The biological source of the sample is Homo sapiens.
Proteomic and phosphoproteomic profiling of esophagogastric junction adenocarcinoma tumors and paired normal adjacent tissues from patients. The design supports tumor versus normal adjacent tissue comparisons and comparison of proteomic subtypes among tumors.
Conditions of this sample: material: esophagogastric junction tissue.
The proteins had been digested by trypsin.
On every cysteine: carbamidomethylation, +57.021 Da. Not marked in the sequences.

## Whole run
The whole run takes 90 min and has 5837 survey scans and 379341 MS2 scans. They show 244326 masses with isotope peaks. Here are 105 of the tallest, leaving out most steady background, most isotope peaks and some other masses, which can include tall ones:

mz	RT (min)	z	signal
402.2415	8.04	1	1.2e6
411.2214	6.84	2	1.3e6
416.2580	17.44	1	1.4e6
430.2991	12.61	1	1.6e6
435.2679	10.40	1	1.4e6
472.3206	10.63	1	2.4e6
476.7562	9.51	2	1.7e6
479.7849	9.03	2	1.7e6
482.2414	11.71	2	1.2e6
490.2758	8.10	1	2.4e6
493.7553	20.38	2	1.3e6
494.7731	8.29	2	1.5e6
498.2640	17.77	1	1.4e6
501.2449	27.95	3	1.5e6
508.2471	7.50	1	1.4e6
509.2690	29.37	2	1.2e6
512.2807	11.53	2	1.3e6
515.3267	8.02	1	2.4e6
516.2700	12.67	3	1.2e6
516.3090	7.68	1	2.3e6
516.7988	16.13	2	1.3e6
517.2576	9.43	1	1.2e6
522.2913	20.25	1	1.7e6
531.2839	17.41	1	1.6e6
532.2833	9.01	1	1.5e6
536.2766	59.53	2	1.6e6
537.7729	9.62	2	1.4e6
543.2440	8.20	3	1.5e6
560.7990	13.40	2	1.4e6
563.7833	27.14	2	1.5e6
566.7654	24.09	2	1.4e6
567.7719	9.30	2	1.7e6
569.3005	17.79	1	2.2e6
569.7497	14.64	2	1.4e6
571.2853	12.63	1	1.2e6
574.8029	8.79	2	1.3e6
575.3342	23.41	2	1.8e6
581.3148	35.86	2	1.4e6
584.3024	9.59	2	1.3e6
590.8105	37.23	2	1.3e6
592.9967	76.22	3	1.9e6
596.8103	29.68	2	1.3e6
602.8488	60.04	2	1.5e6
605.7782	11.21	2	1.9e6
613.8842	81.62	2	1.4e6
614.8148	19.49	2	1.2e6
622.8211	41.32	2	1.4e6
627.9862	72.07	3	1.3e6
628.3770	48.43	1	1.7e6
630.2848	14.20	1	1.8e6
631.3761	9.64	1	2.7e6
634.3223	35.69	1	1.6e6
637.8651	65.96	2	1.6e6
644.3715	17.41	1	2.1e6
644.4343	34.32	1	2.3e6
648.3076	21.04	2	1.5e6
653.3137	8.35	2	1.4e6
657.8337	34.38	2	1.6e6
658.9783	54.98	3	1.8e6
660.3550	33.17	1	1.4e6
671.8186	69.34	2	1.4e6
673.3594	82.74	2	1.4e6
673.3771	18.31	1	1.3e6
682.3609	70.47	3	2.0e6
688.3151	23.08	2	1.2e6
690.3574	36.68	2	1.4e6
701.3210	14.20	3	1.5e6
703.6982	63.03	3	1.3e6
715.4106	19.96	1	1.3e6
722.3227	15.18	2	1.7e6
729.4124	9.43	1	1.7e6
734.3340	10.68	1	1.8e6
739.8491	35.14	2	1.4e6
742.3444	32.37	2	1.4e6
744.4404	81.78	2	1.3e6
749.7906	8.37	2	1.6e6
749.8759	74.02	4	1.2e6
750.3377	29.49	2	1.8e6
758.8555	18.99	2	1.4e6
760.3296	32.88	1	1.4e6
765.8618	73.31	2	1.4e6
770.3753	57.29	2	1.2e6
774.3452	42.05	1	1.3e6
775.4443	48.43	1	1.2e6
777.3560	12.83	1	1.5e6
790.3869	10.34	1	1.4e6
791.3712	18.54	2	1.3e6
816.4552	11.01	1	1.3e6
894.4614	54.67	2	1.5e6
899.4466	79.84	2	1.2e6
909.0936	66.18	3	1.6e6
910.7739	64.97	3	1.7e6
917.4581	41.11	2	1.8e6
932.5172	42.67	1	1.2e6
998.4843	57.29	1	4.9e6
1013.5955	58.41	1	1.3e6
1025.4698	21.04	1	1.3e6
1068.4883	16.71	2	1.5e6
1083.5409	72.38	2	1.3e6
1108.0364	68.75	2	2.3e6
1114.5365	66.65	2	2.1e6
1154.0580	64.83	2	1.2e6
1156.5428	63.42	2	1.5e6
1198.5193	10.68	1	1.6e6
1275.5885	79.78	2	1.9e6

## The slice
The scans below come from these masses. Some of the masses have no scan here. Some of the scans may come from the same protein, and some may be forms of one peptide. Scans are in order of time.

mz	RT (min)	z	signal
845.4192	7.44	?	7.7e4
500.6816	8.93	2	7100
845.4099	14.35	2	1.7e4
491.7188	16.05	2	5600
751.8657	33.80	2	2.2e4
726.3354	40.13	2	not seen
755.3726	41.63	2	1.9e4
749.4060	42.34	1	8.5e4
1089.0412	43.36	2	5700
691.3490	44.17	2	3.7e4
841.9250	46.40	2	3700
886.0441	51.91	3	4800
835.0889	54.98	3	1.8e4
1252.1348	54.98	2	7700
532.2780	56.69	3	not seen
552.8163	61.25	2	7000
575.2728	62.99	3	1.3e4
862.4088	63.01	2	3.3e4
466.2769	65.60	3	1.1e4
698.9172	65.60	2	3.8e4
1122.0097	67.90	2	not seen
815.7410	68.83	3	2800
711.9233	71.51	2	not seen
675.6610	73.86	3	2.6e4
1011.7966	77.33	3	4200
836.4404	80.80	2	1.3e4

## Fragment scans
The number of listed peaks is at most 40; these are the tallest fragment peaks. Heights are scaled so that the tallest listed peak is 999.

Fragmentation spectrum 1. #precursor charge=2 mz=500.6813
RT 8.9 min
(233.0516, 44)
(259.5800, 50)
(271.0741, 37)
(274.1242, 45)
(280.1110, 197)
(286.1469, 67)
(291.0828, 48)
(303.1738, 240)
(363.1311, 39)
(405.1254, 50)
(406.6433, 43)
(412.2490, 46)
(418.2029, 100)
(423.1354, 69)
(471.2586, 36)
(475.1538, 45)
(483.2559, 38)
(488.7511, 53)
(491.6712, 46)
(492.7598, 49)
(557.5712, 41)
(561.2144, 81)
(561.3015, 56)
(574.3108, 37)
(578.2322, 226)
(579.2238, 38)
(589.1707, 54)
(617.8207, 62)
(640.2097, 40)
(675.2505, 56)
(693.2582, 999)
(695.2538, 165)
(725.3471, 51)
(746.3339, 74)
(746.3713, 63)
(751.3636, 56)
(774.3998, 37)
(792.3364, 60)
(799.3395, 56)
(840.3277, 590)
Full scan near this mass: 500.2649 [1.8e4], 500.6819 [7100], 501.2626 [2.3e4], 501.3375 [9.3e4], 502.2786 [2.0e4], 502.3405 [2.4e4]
Peak labels: 693.2582 (y5), 840.3277 (y6), 303.1738 (y2), 578.2322 (y4), 280.1110 (a2), 418.2029 (y3), 423.1354 (b3), 286.1469 (y2-NH3), 675.2505 (y5-H2O), 405.1254 (b3-H2O)
ID: CFDCDQR - 99%
Protein: Arf-GAP domain and FG repeat-containing protein 1 (AGFG1, P52594)

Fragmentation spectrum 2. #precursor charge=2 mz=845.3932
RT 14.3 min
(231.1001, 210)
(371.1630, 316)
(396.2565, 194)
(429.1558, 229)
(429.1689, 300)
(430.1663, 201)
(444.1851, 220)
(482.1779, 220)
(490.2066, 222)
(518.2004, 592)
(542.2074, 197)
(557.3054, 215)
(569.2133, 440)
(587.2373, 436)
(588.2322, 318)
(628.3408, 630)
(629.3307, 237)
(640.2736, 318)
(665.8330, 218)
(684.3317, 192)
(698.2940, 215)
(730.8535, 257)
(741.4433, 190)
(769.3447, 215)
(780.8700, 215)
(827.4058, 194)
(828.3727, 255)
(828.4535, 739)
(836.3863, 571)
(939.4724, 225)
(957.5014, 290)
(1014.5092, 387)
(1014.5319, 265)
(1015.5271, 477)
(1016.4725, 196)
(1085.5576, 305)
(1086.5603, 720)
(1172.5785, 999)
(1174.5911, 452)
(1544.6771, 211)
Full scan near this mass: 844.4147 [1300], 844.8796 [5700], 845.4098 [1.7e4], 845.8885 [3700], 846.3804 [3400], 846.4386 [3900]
Peak labels: 1172.5785 (y12), 828.4535 (y8), 628.3408 (y6), 518.2004 (b5), 836.3863 (precursor-H2O++), 587.2373 (b6-H2O), 1085.5576 (y11), 957.5014 (y9), 1014.5319 (y10), 429.1558 (b4-H2O), 939.4724 (y9-H2O), 665.8330 (y14++), 557.3054 (y5), 780.8700 (y16++), 231.1001 (b2)
ID: ETESASAGESIASSHVK - 99%
Protein: Very large A-kinase anchor protein (CRYBG3, Q68DQ2)

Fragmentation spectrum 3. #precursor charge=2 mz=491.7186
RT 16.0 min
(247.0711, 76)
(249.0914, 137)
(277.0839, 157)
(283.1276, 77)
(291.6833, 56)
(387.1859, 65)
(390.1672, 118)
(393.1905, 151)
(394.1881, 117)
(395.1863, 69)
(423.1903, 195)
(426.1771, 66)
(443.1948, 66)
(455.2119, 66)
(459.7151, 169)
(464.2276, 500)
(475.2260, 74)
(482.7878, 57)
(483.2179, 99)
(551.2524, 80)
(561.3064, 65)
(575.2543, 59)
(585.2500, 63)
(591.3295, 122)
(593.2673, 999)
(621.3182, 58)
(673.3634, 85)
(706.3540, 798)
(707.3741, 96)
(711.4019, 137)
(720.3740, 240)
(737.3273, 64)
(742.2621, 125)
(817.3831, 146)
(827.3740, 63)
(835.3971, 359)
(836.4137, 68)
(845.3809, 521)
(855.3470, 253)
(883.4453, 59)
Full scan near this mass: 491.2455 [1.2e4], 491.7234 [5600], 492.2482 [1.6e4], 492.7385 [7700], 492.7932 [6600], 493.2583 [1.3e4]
Peak labels: 593.2673 (y5), 706.3540 (y6), 464.2276 (y4), 835.3971 (y7), 277.0839 (b2), 393.1905 (y3), 817.3831 (y7-H2O), 249.0914 (a2), 390.1672 (b3), 455.2119 (b4-CH4SO), 575.2543 (y5-H2O)
ID: M[Oxidation]ELEAMSR - 99%
Protein: Dolichyl-diphosphooligosaccharide--protein glycosyltransferase subunit TMEM258 (TMEM258, P61165)

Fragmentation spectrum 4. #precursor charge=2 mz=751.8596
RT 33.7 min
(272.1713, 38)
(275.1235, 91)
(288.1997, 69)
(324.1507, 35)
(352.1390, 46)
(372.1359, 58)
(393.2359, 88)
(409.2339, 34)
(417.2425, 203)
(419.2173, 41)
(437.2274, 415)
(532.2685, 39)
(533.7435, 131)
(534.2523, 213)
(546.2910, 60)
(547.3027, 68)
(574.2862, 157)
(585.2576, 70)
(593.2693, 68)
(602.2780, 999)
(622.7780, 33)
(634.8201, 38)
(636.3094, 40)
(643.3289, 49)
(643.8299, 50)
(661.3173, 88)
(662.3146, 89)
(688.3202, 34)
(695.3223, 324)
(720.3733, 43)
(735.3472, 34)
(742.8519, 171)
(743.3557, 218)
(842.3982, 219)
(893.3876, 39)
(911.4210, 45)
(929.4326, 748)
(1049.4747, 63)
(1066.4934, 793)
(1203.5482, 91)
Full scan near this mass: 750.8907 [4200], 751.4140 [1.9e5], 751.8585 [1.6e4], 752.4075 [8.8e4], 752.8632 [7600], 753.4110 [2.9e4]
Peak labels: 842.3982 (b6), 743.3557 (precursor-NH3++), 417.2425 (y3), 742.8519 (precursor-H2O++), 661.3173 (y5), 288.1997 (y2), 532.2685 (y4)
ID: RM[Oxidation]KWHSEDEIR - 90%
Protein: Nuclear RNA export factor 2 (NXF2, Q9GZY0)

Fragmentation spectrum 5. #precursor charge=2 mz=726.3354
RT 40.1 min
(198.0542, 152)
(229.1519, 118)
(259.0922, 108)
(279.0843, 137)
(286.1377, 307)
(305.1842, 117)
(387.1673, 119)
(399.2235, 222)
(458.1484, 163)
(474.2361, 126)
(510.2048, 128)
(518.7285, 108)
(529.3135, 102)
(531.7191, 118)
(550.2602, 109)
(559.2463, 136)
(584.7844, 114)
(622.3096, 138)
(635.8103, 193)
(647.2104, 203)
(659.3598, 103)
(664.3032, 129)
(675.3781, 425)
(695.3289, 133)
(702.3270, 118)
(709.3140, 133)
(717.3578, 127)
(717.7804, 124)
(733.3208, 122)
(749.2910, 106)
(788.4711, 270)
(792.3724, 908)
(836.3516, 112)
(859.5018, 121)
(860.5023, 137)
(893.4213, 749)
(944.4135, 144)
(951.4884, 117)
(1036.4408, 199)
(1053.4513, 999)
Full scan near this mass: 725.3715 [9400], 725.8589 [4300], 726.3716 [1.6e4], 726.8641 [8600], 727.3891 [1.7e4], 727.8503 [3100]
Peak labels: 1053.4513 (y10), 792.3724 (y8), 893.4213 (y9), 286.1377 (b3), 399.2235 (b4), 305.1842 (y3)
ID: DGLLCTGSDDLSAK - 90%
Protein: F-box/WD repeat-containing protein 2 (FBXW2, Q9UKT8)

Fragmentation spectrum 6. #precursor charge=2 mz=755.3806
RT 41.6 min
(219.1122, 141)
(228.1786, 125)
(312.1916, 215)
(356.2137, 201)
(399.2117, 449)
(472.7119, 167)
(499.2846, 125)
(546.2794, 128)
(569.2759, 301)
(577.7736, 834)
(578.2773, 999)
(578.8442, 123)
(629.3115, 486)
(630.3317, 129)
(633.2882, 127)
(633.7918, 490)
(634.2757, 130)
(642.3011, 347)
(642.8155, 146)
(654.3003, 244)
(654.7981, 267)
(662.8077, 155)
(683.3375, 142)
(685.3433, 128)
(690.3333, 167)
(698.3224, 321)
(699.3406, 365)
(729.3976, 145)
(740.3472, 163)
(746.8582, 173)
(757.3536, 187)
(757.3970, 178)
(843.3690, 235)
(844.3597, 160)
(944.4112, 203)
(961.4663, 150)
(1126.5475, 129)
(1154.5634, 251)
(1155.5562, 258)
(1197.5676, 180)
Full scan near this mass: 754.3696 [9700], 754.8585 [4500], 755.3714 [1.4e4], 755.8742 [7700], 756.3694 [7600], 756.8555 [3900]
Peak labels: 578.2773 (y9++ 13C), 577.7736 (y9++), 633.7918 (y10-NH3++), 642.3011 (y10++), 1154.5634 (y9), 843.3690 (y6), 312.1916 (internal-PIT), 944.4112 (y7), 356.2137 (b3), 472.7119 (y7++), 690.3333 (y11-NH3++), 683.3375 (y5), 546.2794 (y4)
ID: LLEPITCHAWNR - 99%
Protein: Actin-related protein 2/3 complex subunit 1A (ARPC1A, Q92747)

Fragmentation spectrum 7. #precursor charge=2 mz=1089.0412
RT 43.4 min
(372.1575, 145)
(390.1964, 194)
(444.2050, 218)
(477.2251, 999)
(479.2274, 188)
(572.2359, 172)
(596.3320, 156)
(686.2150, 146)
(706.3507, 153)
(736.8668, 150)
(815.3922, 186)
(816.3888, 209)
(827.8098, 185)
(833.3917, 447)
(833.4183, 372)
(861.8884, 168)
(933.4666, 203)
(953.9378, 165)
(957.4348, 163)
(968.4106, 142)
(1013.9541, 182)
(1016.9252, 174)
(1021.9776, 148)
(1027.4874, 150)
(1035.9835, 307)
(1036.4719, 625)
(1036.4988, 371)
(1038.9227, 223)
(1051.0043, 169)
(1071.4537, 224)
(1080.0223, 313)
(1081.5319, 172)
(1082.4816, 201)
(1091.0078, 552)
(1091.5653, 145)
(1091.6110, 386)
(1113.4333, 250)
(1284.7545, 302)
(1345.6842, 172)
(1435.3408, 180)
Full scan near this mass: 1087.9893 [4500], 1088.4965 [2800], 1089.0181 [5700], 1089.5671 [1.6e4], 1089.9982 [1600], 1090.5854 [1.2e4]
Peak labels: 477.2251 (y4), 833.3917 (b7), 1080.0223 (precursor-H2O++), 816.3888 (b7-NH3), 390.1964 (b3), 815.3922 (b7-H2O), 736.8668 (y13++)
ID: EFLVSEQPVNQSTQISENK - 60%
Protein: Very large A-kinase anchor protein (CRYBG3, Q68DQ2), if the peptide is right

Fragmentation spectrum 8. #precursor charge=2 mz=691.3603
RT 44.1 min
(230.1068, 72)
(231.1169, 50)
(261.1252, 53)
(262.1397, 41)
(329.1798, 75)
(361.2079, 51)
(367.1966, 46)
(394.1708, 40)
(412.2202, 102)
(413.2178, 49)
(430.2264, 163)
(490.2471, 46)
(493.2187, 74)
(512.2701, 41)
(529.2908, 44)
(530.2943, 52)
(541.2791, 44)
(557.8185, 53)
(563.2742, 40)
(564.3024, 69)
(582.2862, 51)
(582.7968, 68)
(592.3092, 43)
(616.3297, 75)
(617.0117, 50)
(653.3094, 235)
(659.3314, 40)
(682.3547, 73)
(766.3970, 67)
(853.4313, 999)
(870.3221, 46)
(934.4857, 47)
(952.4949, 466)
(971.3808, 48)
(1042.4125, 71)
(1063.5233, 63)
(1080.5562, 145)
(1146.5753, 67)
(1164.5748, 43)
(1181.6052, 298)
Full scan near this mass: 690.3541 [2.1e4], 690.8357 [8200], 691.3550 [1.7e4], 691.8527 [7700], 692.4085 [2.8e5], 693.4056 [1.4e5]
Peak labels: 853.4313 (y7), 952.4949 (y8), 1181.6052 (y10), 653.3094 (y5), 430.2264 (b4), 1080.5562 (y9), 412.2202 (b4-H2O), 329.1798 (internal-TQV), 616.3297 (b6), 682.3547 (precursor-H2O++), 582.7968 (y10-NH3++), 766.3970 (y6), 1063.5233 (y9-NH3), 361.2079 (y3), 934.4857 (y8-H2O), 490.2471 (y4), 529.2908 (b5), 1164.5748 (y10-NH3), 262.1397 (y2), 512.2701 (b5-NH3)
ID: SITQVSIYEVDK - 99%
Protein: Actin-related protein 2/3 complex subunit 1A (ARPC1A, Q92747)

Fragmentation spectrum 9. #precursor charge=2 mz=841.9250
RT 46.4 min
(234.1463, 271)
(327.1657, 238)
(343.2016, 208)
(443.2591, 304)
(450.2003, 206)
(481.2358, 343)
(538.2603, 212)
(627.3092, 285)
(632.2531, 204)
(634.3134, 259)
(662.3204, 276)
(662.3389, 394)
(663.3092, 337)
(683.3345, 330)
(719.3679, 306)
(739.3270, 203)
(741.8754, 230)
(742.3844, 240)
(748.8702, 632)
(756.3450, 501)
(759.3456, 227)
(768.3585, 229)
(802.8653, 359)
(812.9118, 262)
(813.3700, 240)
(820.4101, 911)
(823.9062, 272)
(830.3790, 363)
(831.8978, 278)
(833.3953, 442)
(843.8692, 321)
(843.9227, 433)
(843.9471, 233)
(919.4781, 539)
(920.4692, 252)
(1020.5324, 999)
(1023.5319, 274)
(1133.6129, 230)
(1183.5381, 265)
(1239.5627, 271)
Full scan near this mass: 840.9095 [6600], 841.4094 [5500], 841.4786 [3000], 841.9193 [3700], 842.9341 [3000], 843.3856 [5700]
Peak labels: 1020.5324 (y10), 820.4101 (y8), 919.4781 (y9), 662.3389 (y6), 719.3679 (y7), 662.3204 (b6), 741.8754 (y14++), 1133.6129 (y11)
ID: AQGEYLTVTGSLADTR at M+1 - 90%
Protein: Very large A-kinase anchor protein (CRYBG3, Q68DQ2)

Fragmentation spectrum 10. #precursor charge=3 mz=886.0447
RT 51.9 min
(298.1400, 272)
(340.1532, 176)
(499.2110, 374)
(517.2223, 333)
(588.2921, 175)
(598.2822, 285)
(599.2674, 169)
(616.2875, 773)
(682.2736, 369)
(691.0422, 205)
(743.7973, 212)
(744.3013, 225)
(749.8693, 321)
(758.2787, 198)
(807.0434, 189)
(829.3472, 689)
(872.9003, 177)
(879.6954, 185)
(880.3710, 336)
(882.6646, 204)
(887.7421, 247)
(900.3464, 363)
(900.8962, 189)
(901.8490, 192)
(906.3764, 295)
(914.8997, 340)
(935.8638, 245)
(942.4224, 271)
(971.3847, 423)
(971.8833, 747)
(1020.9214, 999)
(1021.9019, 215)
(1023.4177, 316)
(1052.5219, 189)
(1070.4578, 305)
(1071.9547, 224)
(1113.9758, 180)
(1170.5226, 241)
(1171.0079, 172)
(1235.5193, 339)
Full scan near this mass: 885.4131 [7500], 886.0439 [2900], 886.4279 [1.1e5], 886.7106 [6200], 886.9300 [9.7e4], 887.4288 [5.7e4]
Peak labels: 1020.9214 (y17++), 616.2875 (b6), 971.8833 (y16++ 13C), 829.3472 (y6), 971.3847 (y16++), 499.2110 (b5-H2O), 682.2736 (y5), 900.3464 (y14++), 1235.5193 (y21++), 880.3710 (precursor-NH3+++), 517.2223 (b5), 1070.4578 (y18++), 598.2822 (b6-H2O), 298.1400 (b3-H2O), 942.4224 (y7), 935.8638 (y15++), 1170.5226 (y9), 744.3013 (b14++ 13C), 743.7973 (b14++), 1113.9758 (y19++), 1171.0079 (y20++), 599.2674 (b6-NH3)
ID: VSENSVVAAGHDCCPMLFNYDDR - 99%
Protein: Actin-related protein 2/3 complex subunit 1A (ARPC1A, Q92747)

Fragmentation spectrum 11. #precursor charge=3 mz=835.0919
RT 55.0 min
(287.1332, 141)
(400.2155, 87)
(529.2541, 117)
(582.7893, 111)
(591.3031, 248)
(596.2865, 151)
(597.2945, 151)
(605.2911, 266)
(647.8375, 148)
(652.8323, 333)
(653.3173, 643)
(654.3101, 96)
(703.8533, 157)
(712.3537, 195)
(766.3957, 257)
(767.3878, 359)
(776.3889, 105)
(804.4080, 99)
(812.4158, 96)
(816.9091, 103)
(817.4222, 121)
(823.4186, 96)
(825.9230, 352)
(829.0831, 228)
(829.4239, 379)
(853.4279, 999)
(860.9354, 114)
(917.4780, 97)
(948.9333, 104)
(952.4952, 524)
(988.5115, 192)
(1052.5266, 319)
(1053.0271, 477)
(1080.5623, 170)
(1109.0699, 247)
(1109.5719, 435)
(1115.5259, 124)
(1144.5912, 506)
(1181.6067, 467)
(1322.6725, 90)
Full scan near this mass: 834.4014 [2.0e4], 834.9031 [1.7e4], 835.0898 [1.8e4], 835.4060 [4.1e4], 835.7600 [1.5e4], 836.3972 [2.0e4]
Compared with scan 8, the neutral mass is about 1121.55 Da heavier. Shared peaks include scan 8's y5, y6, y7, y8, y9 and y10.
Peak labels: 853.4279 (y7), 653.3173 (y5), 952.4952 (y8), 1144.5912 (y20++), 1053.0271 (y18++ 13C), 1181.6067 (y10), 1109.5719 (y19++ 13C), 829.4239 (precursor-NH3+++), 767.3878 (b14-H2O++), 825.9230 (b15++), 652.8323 (b12-H2O++), 1052.5266 (y18++), 605.2911 (b11++), 766.3957 (y6), 591.3031 (y10++), 1109.0699 (y19++), 829.0831 (precursor-H2O+++), 712.3537 (b13++), 1080.5623 (y9), 703.8533 (b13-NH3++), 596.2865 (b11-H2O++), 647.8375 (y11++), 287.1332 (b3), 817.4222 (b15-NH3++), 529.2541 (b5), 860.9354 (b16-NH3++), 582.7893 (y10-NH3++), 776.3889 (b14++), 816.9091 (b15-H2O++), 917.4780 (b17-NH3++), 812.4158 (y14++), 1322.6725 (b12), 400.2155 (b4)
ID: NTALETLHQNSITQVSIYEVDK - 99%
Protein: Actin-related protein 2/3 complex subunit 1A (ARPC1A, Q92747)

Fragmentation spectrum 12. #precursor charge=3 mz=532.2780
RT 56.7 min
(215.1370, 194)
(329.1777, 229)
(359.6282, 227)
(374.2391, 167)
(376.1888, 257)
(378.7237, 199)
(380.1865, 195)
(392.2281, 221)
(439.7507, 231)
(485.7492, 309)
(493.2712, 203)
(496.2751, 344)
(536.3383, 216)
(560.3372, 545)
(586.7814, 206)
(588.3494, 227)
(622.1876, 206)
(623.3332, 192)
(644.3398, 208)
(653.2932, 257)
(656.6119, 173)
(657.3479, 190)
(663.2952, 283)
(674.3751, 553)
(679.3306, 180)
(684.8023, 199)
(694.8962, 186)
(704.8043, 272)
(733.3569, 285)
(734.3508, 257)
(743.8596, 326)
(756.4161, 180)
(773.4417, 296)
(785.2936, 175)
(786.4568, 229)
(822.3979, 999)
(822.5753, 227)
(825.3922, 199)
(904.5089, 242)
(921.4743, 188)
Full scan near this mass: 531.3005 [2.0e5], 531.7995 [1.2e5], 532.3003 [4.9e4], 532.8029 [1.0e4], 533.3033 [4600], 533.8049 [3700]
Peak labels: 822.3979 (b7), 674.3751 (y6), 560.3372 (y5), 773.4417 (y7), 733.3569 (b6-H2O), 376.1888 (b6++), 329.1777 (y6-NH3++), 493.2712 (b4), 378.7237 (y7-NH3++), 380.1865 (b3), 215.1370 (a2), 657.3479 (y6-NH3), 921.4743 (b8), 756.4161 (y7-NH3), 374.2391 (y3)
ID: ELHLEEAVNSVLNK - 99%
Protein: Very large A-kinase anchor protein (CRYBG3, Q68DQ2)

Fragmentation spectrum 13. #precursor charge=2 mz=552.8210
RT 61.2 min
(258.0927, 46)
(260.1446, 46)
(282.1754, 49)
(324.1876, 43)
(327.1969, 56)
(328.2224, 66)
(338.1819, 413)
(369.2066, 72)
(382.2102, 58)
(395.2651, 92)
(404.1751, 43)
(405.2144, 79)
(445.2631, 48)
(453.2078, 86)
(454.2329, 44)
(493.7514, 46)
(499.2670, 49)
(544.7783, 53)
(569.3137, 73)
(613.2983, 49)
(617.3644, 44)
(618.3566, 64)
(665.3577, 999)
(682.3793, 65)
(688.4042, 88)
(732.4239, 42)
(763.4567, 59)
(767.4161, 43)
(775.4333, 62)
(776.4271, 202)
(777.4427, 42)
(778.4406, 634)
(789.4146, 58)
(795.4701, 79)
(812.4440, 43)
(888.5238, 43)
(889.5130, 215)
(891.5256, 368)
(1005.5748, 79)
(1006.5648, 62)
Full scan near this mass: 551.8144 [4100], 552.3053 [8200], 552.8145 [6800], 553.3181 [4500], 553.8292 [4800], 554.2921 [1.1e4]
Peak labels: 665.3577 (y5), 778.4406 (y6), 338.1819 (y2), 891.5256 (y7), 453.2078 (y3), 1005.5748 (y8), 327.1969 (b3)
ID: VNLLLVDYR - 99%
Protein: Protein ABHD13 (ABHD13, Q7L211)

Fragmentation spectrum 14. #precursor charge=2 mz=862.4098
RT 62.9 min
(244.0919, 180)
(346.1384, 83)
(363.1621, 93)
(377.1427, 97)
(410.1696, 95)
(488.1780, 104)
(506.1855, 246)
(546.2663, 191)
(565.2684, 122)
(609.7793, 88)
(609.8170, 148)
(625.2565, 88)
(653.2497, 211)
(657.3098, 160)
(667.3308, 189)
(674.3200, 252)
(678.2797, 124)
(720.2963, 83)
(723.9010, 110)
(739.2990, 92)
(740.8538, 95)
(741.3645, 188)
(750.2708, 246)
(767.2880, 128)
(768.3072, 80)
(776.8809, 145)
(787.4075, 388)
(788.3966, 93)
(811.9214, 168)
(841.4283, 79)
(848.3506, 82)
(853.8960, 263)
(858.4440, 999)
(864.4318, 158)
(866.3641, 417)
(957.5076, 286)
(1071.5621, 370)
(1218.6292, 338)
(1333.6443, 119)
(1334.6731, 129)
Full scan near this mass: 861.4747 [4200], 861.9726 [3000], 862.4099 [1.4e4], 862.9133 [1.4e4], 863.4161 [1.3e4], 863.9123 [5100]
Peak labels: 858.4440 (y7), 866.3641 (b8), 787.4075 (y6), 1071.5621 (y9), 1218.6292 (y10), 957.5076 (y8), 853.8960 (precursor-NH3++), 674.3200 (y5), 506.1855 (b5), 750.2708 (b7-NH3), 653.2497 (b6), 546.2663 (y4), 667.3308 (y11++), 244.0919 (b3), 657.3098 (y5-NH3), 609.8170 (y10++), 767.2880 (b7), 1333.6443 (y11), 488.1780 (b5-H2O), 377.1427 (internal-DFN), 740.8538 (y12++), 410.1696 (internal-FDF), 739.2990 (a7), 625.2565 (a6), 848.3506 (b8-H2O), 841.4283 (y7-NH3)
ID: GDAFDFNVALQDHFK - 99%
Protein: Adaptin ear-binding coat-associated protein 2 (NECAP2, Q9NVZ3)

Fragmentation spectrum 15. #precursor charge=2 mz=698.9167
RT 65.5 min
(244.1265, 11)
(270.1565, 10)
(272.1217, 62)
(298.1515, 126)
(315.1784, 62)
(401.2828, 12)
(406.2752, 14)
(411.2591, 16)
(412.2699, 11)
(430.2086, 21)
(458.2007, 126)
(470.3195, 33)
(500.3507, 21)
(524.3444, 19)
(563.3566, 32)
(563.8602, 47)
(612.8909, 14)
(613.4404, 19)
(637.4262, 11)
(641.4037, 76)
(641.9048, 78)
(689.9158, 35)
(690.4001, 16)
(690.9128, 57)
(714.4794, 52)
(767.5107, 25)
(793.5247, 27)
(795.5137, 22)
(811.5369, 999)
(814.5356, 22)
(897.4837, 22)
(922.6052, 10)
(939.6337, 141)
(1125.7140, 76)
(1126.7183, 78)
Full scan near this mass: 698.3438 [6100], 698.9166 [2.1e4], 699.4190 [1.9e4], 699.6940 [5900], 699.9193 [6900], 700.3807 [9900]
Peak labels: 811.5369 (y7), 939.6337 (y8), 458.2007 (b4), 1126.7183 (y9 13C), 641.9048 (y11++ 13C), 1125.7140 (y9), 641.4037 (y11++), 272.1217 (b3), 315.1784 (internal-WK), 714.4794 (y6), 689.9158 (precursor-H2O++), 470.3195 (y8++), 563.3566 (y9++), 793.5247 (y7-H2O), 897.4837 (b8), 430.2086 (a4), 500.3507 (y4), 524.3444 (internal-PTLVI), 613.4404 (y5), 690.4001 (precursor-NH3++), 411.2591 (internal-PTLV), 612.8909 (y10++), 406.2752 (y7++), 401.2828 (y3), 244.1265 (a3), 637.4262 (internal-PTLVIL), 922.6052 (y8-NH3)
ID: DGVWKPTLVILR - 99%
Protein: Actin-related protein 2/3 complex subunit 1A (ARPC1A, Q92747)

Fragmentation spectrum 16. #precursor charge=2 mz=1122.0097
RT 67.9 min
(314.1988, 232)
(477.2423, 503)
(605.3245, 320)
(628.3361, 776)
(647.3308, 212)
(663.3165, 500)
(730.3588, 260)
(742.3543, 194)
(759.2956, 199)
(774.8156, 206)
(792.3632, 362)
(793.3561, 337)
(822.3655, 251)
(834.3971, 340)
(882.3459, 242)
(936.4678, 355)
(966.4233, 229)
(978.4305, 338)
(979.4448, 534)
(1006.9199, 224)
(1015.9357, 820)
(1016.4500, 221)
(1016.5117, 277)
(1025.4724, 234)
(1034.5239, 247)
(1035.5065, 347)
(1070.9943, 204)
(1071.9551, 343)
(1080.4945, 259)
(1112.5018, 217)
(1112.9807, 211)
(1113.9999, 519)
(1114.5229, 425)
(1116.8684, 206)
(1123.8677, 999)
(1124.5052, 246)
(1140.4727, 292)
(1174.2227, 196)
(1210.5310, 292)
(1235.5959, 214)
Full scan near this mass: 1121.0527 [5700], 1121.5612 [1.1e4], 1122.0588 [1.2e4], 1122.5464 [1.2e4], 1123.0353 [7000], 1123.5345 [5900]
Peak labels: 1015.9357 (y18++), 477.2423 (y5), 663.3165 (y6), 792.3632 (y7), 834.3971 (b8), 978.4305 (y8), 605.3245 (b6), 1016.5117 (b10-H2O), 1034.5239 (b10), 1006.9199 (y18-H2O++)
ID: LVTGSFDNTVACWEWSSGAR - 90%
Protein: F-box/WD repeat-containing protein 2 (FBXW2, Q9UKT8)

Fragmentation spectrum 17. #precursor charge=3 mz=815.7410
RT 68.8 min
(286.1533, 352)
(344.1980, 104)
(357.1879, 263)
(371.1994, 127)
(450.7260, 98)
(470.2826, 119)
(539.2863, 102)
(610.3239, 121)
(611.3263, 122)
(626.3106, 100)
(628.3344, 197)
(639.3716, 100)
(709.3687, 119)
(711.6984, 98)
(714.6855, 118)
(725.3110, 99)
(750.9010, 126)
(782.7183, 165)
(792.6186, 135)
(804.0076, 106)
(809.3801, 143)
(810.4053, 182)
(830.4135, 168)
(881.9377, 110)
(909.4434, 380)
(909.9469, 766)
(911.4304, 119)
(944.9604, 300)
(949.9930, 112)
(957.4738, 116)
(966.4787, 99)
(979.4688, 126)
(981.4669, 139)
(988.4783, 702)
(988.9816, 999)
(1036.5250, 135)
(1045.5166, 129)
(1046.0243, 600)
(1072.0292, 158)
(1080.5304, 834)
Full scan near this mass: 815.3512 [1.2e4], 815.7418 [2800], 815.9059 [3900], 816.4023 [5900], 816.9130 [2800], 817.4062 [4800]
Peak labels: 988.9816 (y18++ 13C), 1080.5304 (y20++), 909.9469 (y16++ 13C), 988.4783 (y18++), 909.4434 (y16++), 286.1533 (b2), 944.9604 (y17++), 357.1879 (b3), 628.3344 (b6), 830.4135 (y14++), 782.7183 (y21+++), 1072.0292 (y20-NH3++), 1036.5250 (y19-NH3++), 979.4688 (y18-H2O++), 610.3239 (b6-H2O), 470.2826 (b4), 957.4738 (y8), 539.2863 (b5-H2O), 450.7260 (y7++)
ID: VWALSAGTCLNTLTGHTEWVTK - 90%
Protein: F-box/WD repeat-containing protein 2 (FBXW2, Q9UKT8)

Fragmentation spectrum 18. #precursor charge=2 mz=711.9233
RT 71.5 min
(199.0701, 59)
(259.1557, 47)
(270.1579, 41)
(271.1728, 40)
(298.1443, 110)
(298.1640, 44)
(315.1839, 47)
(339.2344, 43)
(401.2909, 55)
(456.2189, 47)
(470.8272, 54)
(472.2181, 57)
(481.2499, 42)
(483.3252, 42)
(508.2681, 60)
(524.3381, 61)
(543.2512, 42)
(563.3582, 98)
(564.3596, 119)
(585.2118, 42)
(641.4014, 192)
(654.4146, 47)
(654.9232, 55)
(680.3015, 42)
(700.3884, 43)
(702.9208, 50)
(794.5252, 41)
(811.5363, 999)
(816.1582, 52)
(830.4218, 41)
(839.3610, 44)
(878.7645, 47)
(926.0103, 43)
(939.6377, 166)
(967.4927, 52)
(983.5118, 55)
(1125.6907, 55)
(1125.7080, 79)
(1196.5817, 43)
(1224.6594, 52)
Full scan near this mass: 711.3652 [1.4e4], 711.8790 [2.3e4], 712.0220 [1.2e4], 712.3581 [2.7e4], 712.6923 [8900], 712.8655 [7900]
Compared with scan 15, this peptide measures about 26.01 Da heavier. The peaks in common include scan 15's y3, y7, y8, y9, y9++ and y11++.
Peak labels: 811.5363 (y7), 641.4014 (y11++), 939.6377 (y8), 563.3582 (y9++), 1125.7080 (y9), 524.3381 (internal-PTLVI), 199.0701 (b2), 401.2909 (y3), 702.9208 (precursor-H2O++), 483.3252 (y4-NH3), 271.1728 (y2-NH3)
ID: [Delta:H(2)C(2)]-DGVWKPTLVILR - 85%
Protein: Actin-related protein 2/3 complex subunit 1A (ARPC1A, Q92747)

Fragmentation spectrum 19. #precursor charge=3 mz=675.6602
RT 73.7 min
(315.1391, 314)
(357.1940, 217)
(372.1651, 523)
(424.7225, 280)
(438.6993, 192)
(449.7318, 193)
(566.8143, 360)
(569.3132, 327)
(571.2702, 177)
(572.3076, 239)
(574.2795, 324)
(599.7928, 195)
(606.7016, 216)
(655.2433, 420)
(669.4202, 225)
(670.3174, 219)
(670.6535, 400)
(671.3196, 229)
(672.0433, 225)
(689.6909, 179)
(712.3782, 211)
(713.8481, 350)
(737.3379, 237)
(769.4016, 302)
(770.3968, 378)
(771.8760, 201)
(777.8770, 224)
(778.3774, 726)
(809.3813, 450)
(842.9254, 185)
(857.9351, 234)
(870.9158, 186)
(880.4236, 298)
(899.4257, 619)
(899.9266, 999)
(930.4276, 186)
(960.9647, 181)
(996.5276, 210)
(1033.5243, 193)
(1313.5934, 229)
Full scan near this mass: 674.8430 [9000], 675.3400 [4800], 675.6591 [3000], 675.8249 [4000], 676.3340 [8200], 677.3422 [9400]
Peak labels: 899.9266 (y15++ 13C), 899.4257 (y15++), 372.1651 (internal-GWQ), 713.8481 (y12++), 769.4016 (y6), 880.4236 (y7-NH3), 1313.5934 (y11), 777.8770 (y13++), 712.3782 (b6), 996.5276 (y8), 599.7928 (y10++), 870.9158 (y14++)
ID: NLGWQIDDSVQDALHWK - 99%
Protein: F-box/WD repeat-containing protein 2 (FBXW2, Q9UKT8)

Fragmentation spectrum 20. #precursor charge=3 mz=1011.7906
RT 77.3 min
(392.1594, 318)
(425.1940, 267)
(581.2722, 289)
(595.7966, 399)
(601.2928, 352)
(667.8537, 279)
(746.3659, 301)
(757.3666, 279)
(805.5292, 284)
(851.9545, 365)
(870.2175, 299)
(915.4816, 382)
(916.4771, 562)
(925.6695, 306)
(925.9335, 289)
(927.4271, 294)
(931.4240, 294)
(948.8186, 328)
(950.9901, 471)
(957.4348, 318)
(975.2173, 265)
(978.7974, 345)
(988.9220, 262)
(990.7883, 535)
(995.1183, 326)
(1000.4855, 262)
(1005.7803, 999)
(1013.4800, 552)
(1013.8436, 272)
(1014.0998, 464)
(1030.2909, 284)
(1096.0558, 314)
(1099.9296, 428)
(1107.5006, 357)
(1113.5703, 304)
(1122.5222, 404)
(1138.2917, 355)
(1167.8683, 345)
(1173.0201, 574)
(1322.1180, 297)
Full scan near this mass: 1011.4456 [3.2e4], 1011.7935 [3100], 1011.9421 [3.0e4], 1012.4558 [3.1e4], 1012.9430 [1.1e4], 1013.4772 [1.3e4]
Peak labels: 1005.7803 (precursor-H2O+++), 595.7966 (y12++), 757.3666 (b7-CH4SO)
ID: MPFGQLM[Oxidation]SEFGGSGTGGWVHGVSFSASGSR - 40%; M[Oxidation]PFGQLMSEFGGSGTGGWVHGVSFSASGSR - 10%
The site of the modification is ambiguous.
Protein: Actin-related protein 2/3 complex subunit 1A (ARPC1A, Q92747), if the peptide is right

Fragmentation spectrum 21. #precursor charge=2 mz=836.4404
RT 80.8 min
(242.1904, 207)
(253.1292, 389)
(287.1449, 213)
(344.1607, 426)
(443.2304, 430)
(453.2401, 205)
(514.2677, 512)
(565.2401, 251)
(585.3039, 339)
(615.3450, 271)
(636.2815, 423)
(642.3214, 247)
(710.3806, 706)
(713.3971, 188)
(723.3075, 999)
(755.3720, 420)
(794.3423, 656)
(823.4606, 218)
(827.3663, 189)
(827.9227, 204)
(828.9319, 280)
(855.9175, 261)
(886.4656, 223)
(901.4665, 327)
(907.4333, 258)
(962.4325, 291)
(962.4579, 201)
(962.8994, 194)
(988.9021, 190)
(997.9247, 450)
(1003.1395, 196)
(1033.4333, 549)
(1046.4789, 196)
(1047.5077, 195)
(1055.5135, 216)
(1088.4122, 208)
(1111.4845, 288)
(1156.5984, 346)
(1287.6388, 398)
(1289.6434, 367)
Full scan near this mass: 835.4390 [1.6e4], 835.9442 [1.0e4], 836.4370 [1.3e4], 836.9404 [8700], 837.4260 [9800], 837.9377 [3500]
Peak labels: 1287.6388 (y11), 253.1292 (y2), 1289.6434 (b12-NH3), 1156.5984 (y10), 453.2401 (y4), 827.9227 (precursor-NH3++), 713.3971 (y6)
ID: ISAIMVENTFLSIPH - 90%
Protein: Protein ABHD13 (ABHD13, Q7L211)

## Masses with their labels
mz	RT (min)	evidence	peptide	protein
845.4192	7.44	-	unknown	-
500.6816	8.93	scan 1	CFDCDQR	AGFG1
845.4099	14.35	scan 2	ETESASAGESIASSHVK	CRYBG3
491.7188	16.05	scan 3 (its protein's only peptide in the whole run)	M[Oxidation]ELEAMSR	TMEM258 (rests on one peptide)
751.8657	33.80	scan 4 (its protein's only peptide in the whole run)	RM[Oxidation]KWHSEDEIR	NXF2 (rests on one peptide)
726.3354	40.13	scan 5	DGLLCTGSDDLSAK	FBXW2
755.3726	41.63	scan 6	LLEPITCHAWNR	ARPC1A
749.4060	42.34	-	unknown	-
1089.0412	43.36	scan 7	EFLVSEQPVNQSTQISENK (uncertain)	CRYBG3, if the peptide is right
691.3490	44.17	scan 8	SITQVSIYEVDK	ARPC1A
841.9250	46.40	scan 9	AQGEYLTVTGSLADTR at M+1	CRYBG3
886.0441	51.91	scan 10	VSENSVVAAGHDCCPMLFNYDDR	ARPC1A
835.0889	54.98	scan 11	NTALETLHQNSITQVSIYEVDK	ARPC1A
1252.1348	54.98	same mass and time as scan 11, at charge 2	NTALETLHQNSITQVSIYEVDK	ARPC1A
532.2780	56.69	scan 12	ELHLEEAVNSVLNK	CRYBG3
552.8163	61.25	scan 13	VNLLLVDYR	ABHD13
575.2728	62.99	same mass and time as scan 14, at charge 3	GDAFDFNVALQDHFK	NECAP2
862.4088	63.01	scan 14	GDAFDFNVALQDHFK	NECAP2
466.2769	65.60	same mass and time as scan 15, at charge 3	DGVWKPTLVILR	ARPC1A
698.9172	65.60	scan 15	DGVWKPTLVILR	ARPC1A
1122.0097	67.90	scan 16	LVTGSFDNTVACWEWSSGAR	FBXW2
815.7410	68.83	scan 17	VWALSAGTCLNTLTGHTEWVTK	FBXW2
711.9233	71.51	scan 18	[Delta:H(2)C(2)]-DGVWKPTLVILR	ARPC1A
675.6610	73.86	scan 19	NLGWQIDDSVQDALHWK	FBXW2
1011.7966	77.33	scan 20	MPFGQLM[Oxidation]SEFGGSGTGGWVHGVSFSASGSR (only a guess)	ARPC1A, if the peptide is right
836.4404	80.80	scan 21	ISAIMVENTFLSIPH	ABHD13

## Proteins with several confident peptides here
- Scans 2, 9 and 12: 3 peptides of Very large A-kinase anchor protein (CRYBG3, Q68DQ2). These scans cover residues 530-546, 2766-2779 and 2846-2861 of its 2970 residues. Scan 7 may belong here too.
- Scans 5, 16, 17 and 19: 4 peptides of F-box/WD repeat-containing protein 2 (FBXW2, Q9UKT8). These scans cover residues 104-120, 158-171, 199-218 and 252-273 of its 454 residues.
- Scans 6, 8, 10, 11, 15 and 18: 5 peptides of Actin-related protein 2/3 complex subunit 1A (ARPC1A, Q92747). These scans cover residues 7-18, 83-94, 255-277 and 316-337 of its 370 residues. Scan 20 may belong here too.
- Scans 13 and 21: 2 peptides of Protein ABHD13 (ABHD13, Q7L211). These scans cover residues 143-151 and 210-224 of its 337 residues.